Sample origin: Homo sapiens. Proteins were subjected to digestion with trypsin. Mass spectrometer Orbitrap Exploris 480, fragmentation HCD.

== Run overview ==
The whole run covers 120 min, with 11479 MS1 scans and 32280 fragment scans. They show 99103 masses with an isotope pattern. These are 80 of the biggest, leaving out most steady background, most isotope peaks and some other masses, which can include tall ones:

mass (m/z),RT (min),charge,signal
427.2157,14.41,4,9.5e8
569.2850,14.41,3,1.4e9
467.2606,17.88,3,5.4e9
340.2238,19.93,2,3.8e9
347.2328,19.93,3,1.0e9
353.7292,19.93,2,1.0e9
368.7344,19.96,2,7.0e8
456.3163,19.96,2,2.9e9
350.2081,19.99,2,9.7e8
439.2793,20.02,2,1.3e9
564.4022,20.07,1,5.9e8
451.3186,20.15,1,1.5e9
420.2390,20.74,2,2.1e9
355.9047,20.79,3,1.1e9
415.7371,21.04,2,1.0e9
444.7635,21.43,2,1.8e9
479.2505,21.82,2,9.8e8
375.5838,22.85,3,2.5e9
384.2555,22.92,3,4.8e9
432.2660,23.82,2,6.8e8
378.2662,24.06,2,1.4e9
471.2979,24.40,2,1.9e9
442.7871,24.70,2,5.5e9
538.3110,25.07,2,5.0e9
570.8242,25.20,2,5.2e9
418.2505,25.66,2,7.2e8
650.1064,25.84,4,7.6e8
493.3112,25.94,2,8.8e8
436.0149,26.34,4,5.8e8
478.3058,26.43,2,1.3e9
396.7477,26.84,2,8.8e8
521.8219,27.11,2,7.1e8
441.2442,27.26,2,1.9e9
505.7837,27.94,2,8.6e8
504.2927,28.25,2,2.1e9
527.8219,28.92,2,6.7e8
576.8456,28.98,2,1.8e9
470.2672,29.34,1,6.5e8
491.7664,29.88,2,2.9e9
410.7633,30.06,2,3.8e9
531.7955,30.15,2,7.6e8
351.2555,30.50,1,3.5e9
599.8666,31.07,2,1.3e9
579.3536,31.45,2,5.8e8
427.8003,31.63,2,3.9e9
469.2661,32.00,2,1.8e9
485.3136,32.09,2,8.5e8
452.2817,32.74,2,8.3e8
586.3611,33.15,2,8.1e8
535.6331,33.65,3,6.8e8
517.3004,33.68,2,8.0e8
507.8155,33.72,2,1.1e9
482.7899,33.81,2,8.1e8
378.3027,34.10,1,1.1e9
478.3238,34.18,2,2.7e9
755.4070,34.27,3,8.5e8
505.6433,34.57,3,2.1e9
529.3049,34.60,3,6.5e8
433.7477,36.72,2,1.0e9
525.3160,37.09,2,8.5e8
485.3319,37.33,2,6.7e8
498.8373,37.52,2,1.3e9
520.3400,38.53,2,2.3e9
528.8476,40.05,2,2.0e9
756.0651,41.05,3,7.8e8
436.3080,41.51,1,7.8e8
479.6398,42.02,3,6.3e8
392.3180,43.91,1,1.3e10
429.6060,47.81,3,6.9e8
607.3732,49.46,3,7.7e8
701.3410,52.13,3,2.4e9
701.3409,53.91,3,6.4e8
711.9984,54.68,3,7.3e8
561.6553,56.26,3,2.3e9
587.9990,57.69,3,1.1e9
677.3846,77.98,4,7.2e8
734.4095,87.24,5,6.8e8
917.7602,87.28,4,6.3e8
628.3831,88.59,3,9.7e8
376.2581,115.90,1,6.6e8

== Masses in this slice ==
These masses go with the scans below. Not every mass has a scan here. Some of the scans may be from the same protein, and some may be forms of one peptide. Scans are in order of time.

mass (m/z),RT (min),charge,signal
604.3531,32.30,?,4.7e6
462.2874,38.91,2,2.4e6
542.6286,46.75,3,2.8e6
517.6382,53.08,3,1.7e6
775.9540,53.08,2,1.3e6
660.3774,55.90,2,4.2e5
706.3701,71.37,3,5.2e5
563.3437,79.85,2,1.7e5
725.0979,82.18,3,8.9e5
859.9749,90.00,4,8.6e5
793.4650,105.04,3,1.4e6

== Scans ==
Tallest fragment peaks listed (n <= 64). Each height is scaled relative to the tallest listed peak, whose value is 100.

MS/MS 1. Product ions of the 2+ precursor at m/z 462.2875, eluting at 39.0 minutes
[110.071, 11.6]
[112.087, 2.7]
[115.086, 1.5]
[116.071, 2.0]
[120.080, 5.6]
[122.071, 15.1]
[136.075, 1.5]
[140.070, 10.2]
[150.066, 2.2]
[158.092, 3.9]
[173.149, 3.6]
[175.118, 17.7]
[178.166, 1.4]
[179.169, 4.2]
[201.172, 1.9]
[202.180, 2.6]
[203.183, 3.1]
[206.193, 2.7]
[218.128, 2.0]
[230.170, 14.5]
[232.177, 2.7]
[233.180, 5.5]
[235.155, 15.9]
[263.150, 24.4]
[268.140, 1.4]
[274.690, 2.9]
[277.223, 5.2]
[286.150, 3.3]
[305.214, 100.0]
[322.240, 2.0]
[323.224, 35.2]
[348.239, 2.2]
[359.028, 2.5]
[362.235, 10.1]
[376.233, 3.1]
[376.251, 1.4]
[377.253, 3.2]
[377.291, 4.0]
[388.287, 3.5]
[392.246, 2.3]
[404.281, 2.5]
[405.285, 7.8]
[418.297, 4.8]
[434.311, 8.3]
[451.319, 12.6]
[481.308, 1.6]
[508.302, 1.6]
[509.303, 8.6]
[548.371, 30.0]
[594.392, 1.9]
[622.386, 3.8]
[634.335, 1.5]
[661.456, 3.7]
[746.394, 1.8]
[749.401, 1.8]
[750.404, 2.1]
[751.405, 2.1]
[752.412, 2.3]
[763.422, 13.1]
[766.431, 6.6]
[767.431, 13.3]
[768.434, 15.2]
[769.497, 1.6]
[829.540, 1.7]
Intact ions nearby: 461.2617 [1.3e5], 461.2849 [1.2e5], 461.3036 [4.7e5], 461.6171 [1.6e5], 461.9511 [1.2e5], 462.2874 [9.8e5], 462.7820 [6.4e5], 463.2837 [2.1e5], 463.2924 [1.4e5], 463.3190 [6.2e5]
Fragment annotation: none made
Top hit: no peptide assigned

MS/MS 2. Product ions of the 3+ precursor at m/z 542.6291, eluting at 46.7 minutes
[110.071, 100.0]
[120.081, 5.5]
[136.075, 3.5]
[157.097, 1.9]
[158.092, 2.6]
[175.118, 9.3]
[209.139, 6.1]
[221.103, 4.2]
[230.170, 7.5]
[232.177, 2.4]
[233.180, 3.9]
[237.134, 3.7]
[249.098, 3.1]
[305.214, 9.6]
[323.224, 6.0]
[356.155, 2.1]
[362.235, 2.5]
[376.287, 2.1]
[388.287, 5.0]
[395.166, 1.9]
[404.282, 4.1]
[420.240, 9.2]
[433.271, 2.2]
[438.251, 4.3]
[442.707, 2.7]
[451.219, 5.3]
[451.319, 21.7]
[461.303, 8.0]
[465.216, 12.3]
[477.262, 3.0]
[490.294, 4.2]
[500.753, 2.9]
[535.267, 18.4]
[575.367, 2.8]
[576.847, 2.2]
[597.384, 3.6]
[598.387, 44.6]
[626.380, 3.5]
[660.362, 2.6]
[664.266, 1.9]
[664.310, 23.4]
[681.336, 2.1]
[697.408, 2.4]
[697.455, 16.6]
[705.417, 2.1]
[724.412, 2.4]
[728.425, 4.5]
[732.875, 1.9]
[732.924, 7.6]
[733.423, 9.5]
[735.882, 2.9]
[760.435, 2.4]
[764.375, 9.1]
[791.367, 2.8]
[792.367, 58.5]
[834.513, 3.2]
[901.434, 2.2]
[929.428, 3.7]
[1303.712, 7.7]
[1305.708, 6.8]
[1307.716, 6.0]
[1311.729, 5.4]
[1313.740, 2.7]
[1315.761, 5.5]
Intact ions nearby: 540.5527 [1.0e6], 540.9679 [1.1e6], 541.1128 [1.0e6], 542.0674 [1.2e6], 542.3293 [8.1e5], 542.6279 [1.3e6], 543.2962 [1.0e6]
Fragment annotation: 451.319 y1 +K(+304.21); 598.387 y2 +F; 697.455 y3 +V; 834.513 y4 +H; 420.240 b1 +(+304.21)-D; 535.267 b2 +N(+0.98); 664.310 b3 +E; 792.367 b4 +Q; 929.428 b5 +H; 465.216 b5²⁺; 764.375 a4; 901.434 a5; 209.139 int. HV-CO; 237.134 int. HV; 395.166 int. EQH; 110.071 imm. H; 120.081 imm. F; 305.214 tag ion
Top hit: (+304.21)-DN(+0.98)EQHVFK(+304.21)
Confidence: confident, 99%

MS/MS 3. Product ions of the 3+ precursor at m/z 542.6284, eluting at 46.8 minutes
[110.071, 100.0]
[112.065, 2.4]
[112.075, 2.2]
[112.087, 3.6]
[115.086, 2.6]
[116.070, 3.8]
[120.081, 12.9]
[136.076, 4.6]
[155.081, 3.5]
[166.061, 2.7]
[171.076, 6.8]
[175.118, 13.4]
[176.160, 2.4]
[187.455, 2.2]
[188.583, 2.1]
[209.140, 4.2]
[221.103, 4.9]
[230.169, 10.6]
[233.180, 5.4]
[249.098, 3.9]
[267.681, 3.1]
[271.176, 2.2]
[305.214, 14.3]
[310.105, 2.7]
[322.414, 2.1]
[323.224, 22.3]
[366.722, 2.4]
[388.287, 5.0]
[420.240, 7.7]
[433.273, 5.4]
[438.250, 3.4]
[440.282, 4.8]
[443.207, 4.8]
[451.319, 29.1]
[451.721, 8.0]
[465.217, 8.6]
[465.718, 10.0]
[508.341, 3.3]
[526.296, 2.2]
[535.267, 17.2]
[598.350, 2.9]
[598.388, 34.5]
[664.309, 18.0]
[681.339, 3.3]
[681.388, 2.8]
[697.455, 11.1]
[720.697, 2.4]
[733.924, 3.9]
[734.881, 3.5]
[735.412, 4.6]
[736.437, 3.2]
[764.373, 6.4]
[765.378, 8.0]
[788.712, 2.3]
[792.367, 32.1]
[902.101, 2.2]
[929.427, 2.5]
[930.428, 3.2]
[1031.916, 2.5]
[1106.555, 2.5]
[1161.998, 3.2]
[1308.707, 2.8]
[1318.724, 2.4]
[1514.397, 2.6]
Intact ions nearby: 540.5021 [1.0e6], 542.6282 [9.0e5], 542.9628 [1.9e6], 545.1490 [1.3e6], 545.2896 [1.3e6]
Same precursor as scan 2 and at about the same time. The peaks in common include that scan's b2, b3, b4, b5, b5²⁺, y1, y2 and y3.
Fragment annotation: 451.319 y1 +K(+304.21); 598.388 y2 +F; 697.455 y3 +V; 420.240 b1 +(+304.21)-D; 535.267 b2 +N(+0.98); 664.309 b3 +E; 792.367 b4 +Q; 929.427 b5 +H; 465.217 b5²⁺; 764.373 a4; 110.071 imm. H; 120.081 imm. F; 305.214 tag ion; 465.718 b5²⁺ M+1
Top hit: (+304.21)-DN(+0.98)EQHVFK(+304.21)
Confidence: confident, 99%

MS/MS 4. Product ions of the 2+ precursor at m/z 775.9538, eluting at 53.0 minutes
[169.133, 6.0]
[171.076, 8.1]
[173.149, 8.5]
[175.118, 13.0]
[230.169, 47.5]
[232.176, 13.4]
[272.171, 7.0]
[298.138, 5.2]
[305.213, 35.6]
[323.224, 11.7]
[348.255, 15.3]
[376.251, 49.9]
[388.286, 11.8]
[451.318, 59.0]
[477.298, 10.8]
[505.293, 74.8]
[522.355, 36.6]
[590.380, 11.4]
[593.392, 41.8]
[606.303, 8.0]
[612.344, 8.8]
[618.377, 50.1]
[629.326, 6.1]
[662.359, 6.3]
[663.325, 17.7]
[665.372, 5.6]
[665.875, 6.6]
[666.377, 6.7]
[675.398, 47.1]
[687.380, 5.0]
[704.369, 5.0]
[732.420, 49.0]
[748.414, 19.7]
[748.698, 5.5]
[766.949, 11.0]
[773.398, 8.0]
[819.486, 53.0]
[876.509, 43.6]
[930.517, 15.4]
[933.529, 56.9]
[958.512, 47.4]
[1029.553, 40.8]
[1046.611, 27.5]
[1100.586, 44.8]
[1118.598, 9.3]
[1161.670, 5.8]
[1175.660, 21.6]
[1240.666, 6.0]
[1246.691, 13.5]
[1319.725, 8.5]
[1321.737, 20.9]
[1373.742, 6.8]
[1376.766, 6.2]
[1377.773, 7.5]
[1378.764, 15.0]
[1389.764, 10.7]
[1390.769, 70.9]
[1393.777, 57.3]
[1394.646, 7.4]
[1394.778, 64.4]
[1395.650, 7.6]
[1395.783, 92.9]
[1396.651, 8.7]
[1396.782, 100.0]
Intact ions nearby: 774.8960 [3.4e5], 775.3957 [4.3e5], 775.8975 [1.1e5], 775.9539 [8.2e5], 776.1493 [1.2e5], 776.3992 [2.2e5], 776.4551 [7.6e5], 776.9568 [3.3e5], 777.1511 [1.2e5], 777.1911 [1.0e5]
Fragment annotation: 451.318 y1 +K(+304.21); 522.355 y2 +A; 593.392 y3 +A; 819.486 y5 +PE; 876.509 y6 +G; 933.529 y7 +G; 1046.611 y8 +L; 1175.660 y9 +Q(+0.98); 376.251 b1 +(+304.21)-A; 505.293 b2 +Q(+0.98); 618.377 b3 +L; 675.398 b4 +G; 732.420 b5 +G; 958.512 b7 +PE; 1029.553 b8 +A; 1100.586 b9 +A; 348.255 a1; 477.298 a2; 590.380 a3; 930.517 a7; 766.949 prec-H2O²⁺; 298.138 int. PEA; 305.213 tag ion
Top hit: (+304.21)-AQ(+0.98)LGGPEAAK(+304.21)
Confidence: confident, 99%

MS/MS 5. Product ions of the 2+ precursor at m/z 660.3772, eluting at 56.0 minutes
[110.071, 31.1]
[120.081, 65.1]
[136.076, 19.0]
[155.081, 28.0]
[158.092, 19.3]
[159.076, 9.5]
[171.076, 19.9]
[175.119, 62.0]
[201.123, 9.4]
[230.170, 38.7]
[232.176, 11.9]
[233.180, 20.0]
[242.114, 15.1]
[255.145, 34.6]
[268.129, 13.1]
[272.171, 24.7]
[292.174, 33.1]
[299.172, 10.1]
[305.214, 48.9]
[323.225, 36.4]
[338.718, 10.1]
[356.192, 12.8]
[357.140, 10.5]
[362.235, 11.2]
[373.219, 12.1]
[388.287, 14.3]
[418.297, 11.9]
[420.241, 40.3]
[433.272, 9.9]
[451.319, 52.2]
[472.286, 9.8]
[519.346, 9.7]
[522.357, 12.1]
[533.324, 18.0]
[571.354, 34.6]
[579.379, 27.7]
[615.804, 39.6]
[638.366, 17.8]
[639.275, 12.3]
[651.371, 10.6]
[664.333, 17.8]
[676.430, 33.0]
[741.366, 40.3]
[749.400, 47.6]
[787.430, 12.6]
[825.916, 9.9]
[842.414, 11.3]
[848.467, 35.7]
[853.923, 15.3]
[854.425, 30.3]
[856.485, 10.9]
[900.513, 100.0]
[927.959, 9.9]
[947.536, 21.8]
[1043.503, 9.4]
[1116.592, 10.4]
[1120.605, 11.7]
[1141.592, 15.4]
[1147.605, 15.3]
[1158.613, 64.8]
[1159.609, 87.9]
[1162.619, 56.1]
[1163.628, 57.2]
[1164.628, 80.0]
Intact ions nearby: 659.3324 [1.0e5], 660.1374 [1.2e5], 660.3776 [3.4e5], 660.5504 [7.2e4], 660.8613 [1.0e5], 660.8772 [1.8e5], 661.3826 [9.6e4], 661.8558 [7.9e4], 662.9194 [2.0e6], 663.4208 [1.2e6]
Fragment annotation: 175.119 y1 +R; 272.171 y2 +P; 373.219 y3 +T; 472.286 y4 +V; 571.354 y5 +V; 787.430 y7 +SE; 900.513 y8 +I; 420.241 b1 +(+304.21)-D; 533.324 b2 +I; 749.400 b4 +SE; 848.467 b5 +V; 947.536 b6 +V; 158.092 y1-NH3; 255.145 y2-NH3; 356.192 y3-NH3; 651.371 prec-H2O²⁺; 305.214 tag ion
Top hit: (+304.21)-DISEVVTPR
Confidence: confident, 99%

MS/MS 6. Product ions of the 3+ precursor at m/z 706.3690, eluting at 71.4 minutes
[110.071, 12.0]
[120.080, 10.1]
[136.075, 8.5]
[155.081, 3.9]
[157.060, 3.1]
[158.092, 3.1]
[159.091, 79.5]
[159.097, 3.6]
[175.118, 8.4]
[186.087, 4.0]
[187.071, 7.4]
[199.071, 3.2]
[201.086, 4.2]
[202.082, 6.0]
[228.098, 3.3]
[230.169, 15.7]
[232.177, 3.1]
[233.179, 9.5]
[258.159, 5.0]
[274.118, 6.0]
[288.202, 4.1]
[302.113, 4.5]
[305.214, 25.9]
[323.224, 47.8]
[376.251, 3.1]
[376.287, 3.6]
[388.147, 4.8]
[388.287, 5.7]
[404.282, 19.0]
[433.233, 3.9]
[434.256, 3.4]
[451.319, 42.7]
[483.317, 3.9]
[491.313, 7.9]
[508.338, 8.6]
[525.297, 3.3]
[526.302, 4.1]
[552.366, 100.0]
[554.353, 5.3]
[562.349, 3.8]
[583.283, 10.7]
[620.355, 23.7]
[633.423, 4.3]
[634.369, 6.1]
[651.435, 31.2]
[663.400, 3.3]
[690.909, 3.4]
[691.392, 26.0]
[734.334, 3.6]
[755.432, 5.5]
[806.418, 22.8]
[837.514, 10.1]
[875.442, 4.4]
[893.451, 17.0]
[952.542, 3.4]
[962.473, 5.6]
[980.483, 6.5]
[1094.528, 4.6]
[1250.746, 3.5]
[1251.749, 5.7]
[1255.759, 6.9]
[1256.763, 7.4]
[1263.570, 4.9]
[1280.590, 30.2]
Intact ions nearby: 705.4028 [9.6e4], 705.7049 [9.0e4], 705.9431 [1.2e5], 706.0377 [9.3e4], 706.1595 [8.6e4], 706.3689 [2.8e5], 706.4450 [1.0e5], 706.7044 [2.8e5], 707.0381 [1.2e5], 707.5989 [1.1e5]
Fragment annotation: 451.319 y1 +K(+304.21); 552.366 y2 +T; 651.435 y3 +V; 837.514 y4 +W; 952.542 y5 +D; 404.282 b1 +(+304.21)-V; 491.313 b2 +S; 620.355 b3 +E; 691.392 b4 +A; 806.418 b5 +D; 893.451 b6 +S; 980.483 b7 +S; 1094.528 b8 +N; 1280.590 b10 +AD; 633.423 y3-H2O; 875.442 b6-H2O; 962.473 b7-H2O; 1263.570 b10-NH3; 376.287 a1; 663.400 a4; 158.092 int. NA-CO; 186.087 int. NA; 187.071 int. AD; 201.086 int. EA; 202.082 int. SN; 274.118 int. DW-CO; 302.113 int. DW; 388.147 int. SNAD; 159.091 imm. W; 305.214 tag ion
Top hit: (+304.21)-VSEADSSNADWVTK(+304.21)
Confidence: confident, 99%

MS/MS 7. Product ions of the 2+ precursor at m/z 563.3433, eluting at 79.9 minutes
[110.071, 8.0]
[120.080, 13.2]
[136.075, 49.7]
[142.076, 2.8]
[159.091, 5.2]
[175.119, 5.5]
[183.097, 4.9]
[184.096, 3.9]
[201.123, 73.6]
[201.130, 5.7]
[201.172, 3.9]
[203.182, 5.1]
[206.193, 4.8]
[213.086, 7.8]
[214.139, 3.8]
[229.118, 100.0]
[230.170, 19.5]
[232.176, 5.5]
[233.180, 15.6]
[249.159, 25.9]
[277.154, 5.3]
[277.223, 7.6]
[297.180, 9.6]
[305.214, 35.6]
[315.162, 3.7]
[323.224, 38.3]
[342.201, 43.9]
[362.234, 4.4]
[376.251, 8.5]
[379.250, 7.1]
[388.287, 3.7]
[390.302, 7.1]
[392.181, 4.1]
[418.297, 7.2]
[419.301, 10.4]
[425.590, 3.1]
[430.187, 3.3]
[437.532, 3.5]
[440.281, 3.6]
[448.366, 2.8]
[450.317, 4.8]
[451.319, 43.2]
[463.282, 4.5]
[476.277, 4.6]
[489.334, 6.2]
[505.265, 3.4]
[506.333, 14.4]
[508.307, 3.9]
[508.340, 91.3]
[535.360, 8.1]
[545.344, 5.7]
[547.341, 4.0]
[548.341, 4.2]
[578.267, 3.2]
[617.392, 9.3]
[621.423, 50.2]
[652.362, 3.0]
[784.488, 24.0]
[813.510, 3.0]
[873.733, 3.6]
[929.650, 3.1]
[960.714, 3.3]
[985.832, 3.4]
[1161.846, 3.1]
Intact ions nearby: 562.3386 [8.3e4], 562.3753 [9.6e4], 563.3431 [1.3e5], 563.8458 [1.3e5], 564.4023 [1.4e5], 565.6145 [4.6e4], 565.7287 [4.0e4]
Fragment annotation: 451.319 y1 +K(+304.21); 508.340 y2 +G; 621.423 y3 +I; 784.488 y4 +Y; 229.118 b2 +DL; 342.201 b3 +L; 505.265 b4 +Y; 201.123 a2; 249.159 int. LY-CO; 277.154 int. LY; 136.075 imm. Y; 305.214 tag ion
Top hit: DLLYIGK(+304.21)
Confidence: probable, 95%

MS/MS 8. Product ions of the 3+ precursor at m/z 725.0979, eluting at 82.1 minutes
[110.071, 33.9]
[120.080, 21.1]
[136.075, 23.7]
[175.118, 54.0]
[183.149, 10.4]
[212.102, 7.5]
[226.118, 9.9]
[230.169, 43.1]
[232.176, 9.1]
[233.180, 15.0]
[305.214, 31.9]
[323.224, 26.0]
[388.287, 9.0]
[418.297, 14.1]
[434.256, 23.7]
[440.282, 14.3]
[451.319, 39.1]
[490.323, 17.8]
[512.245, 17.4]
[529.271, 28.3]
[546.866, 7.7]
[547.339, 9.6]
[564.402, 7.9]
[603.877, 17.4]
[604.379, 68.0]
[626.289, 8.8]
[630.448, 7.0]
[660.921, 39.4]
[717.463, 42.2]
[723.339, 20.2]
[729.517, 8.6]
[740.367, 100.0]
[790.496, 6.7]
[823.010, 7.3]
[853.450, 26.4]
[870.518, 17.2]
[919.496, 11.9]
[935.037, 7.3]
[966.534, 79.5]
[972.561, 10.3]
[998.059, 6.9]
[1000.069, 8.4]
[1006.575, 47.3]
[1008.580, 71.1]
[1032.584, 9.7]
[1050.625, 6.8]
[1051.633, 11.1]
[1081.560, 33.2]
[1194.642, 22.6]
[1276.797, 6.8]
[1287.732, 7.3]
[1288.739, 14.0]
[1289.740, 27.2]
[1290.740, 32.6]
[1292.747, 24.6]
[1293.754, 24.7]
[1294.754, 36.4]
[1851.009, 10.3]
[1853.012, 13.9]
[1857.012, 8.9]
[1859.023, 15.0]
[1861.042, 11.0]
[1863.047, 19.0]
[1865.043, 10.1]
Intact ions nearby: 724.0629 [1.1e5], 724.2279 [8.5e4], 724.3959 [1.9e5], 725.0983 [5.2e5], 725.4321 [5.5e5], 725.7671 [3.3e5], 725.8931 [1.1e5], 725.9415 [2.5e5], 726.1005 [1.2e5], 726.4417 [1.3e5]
Fragment annotation: 175.118 y1 +R; 529.271 y4 +PQE; 740.367 y6 +PN; 853.450 y7 +I; 966.534 y8 +I; 1081.560 y9 +D; 1194.642 y10 +I; 870.518 y12²⁺ +LK(+304.21); 434.256 b1 +(+304.21)-E; 547.339 b2 +L; 490.323 b3²⁺ +K(+304.21); 546.866 b4²⁺ +I; 604.379 b5²⁺ +D; 660.921 b6²⁺ +I; 717.463 b7²⁺ +I; 823.010 b9²⁺ +PN; 512.245 y4-NH3; 626.289 y5-NH3; 723.339 y6-NH3; 212.102 int. PN; 226.118 int. PQ; 305.214 tag ion
Top hit: (+304.21)-ELK(+304.21)IDIIPNPQER
Confidence: confident, 99%

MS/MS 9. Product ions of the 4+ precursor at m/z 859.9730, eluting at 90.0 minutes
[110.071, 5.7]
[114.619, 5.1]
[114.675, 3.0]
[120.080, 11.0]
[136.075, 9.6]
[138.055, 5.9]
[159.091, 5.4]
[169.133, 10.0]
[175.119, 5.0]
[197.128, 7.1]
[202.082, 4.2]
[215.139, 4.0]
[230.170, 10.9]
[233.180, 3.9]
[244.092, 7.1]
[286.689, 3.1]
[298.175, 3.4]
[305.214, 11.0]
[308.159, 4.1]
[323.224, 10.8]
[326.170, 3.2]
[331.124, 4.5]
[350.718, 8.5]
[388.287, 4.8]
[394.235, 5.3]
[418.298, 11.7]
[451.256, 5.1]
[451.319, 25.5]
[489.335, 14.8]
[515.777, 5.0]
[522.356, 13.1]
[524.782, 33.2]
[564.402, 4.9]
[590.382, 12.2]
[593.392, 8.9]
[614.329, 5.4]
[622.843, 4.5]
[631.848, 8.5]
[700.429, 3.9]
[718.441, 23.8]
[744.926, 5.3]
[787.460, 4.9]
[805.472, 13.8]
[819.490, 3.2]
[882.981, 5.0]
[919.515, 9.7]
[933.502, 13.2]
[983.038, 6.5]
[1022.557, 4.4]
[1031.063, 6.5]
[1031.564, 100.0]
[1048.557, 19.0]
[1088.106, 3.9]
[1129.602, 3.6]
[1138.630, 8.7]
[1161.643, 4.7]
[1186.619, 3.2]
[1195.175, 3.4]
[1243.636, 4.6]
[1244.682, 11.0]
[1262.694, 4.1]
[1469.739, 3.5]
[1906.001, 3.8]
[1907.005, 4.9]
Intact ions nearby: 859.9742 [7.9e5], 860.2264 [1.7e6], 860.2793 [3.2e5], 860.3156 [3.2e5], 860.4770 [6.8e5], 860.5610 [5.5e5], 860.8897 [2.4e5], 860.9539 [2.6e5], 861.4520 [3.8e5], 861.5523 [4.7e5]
Relative to scan 4, the neutral mass is about 1885.97 Da heavier. Recurring here: scan 4's y1, y2, y3 and y5.
Fragment annotation: 451.319 y1 +K(+304.21); 522.356 y2 +A; 593.392 y3 +A; 819.490 y5 +PE; 744.926 y12²⁺; 882.981 y14²⁺ +FE; 933.502 y15²⁺ +T; 983.038 y16²⁺ +V; 1031.564 y17²⁺ +P; 1088.106 y18²⁺ +I; 1138.630 y19²⁺ +T; 1195.175 y20²⁺ +I; 418.298 b1 +(+304.21)-L; 489.335 b2 +A; 590.382 b3 +T; 718.441 b4 +Q; 805.472 b5 +S; 919.515 b6 +N; 1048.557 b7 +E; 1161.643 b8 +I; 1262.694 b9 +T; 1022.557 y17-H2O²⁺; 700.429 b4-H2O; 787.460 b5-H2O; 1244.682 b9-H2O; 169.133 int. PV-CO; 197.128 int. PV; 202.082 int. SN; 215.139 int. IT; 244.092 int. NE; 298.175 int. PVT; 331.124 int. SNE; 120.080 imm. F; 305.214 tag ion
Top hit: (+304.21)-LATQSNEITIPVTFESRAQLGGPEAAK(+304.21)
Confidence: confident, 99%

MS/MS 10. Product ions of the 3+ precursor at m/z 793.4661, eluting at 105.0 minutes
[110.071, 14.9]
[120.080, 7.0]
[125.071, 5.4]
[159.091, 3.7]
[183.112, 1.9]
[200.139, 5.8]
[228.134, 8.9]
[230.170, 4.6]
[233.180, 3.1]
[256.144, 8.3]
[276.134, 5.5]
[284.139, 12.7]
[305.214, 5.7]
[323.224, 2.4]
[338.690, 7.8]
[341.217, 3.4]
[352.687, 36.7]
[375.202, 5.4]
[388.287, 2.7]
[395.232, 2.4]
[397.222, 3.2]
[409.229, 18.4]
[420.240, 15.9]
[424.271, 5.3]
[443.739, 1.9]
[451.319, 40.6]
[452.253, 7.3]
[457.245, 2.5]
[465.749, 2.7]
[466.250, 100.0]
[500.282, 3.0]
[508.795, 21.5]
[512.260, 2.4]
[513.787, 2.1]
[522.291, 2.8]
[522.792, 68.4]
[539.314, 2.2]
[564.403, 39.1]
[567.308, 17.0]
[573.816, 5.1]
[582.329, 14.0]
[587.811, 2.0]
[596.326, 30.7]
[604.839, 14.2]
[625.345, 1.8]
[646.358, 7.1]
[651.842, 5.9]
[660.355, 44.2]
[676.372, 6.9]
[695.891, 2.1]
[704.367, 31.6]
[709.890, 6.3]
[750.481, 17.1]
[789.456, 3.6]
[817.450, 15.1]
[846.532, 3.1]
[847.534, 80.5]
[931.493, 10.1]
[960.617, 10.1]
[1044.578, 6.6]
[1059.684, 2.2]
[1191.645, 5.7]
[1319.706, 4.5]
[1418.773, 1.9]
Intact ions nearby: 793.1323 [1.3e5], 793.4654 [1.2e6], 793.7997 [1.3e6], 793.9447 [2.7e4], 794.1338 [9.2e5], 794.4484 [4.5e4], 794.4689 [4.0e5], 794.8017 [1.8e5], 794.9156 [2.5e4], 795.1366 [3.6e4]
Fragment annotation: 451.319 y1 +K(+304.21); 564.403 y2 +L; 750.481 y3 +W; 847.534 y4 +P; 424.271 y4²⁺; 960.617 y5 +L; 1059.684 y6 +V; 420.240 b1 +(+304.21)-D; 567.308 b2 +F; 704.367 b3 +H; 352.687 b3²⁺; 817.450 b4 +I; 409.229 b4²⁺; 931.493 b5 +N; 466.250 b5²⁺; 1044.578 b6 +L; 522.792 b6²⁺; 1191.645 b7 +F; 596.326 b7²⁺; 1319.706 b8 +Q; 660.355 b8²⁺; 1418.773 b9 +V; 709.890 b9²⁺; 457.245 b5-H2O²⁺; 513.787 b6-H2O²⁺; 587.811 b7-NH3²⁺; 651.842 b8-NH3²⁺; 539.314 a2; 676.372 a3; 789.456 a4; 200.139 int. IN-CO; 228.134 int. IN; 256.144 int. PW-CO; 276.134 int. FQ; 284.139 int. PW; 341.217 int. INL; 375.202 int. NLF; 397.222 int. LPW; 512.260 int. FHIN; 110.071 imm. H; 120.080 imm. F; 159.091 imm. W; 305.214 tag ion
Top hit: (+304.21)-DFHINLFQVLPWLK(+304.21)
Confidence: confident, 99%

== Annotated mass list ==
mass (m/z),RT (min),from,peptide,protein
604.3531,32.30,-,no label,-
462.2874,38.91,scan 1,no label,-
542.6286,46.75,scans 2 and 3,(+304.21)-DN(+0.98)EQHVFK(+304.21),CFB
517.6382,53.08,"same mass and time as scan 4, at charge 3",(+304.21)-AQ(+0.98)LGGPEAAK(+304.21),HSPB1
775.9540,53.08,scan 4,(+304.21)-AQ(+0.98)LGGPEAAK(+304.21),HSPB1
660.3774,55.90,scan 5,(+304.21)-DISEVVTPR,CFB
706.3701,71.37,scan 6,(+304.21)-VSEADSSNADWVTK(+304.21),CFB
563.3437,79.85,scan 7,DLLYIGK(+304.21),CFB
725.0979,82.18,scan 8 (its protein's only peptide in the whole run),(+304.21)-ELK(+304.21)IDIIPNPQER,HSP90AB1 (or a close relative) (rests on one peptide)
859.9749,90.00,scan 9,(+304.21)-LATQSNEITIPVTFESRAQLGGPEAAK(+304.21),HSPB1
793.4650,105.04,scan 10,(+304.21)-DFHINLFQVLPWLK(+304.21),CFB

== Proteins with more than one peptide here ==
- Scans 2, 3, 5, 6, 7 and 10: 5 peptides of Complement factor B (CFB, P00751). These scans cover residues 324-337, 407-413, 447-454, 671-679 and 740-753 of its 764 residues.
- Scans 4 and 9: 2 peptides of Heat shock protein beta-1 (HSPB1, P04792). These scans cover residues 172-198 of its 205 residues.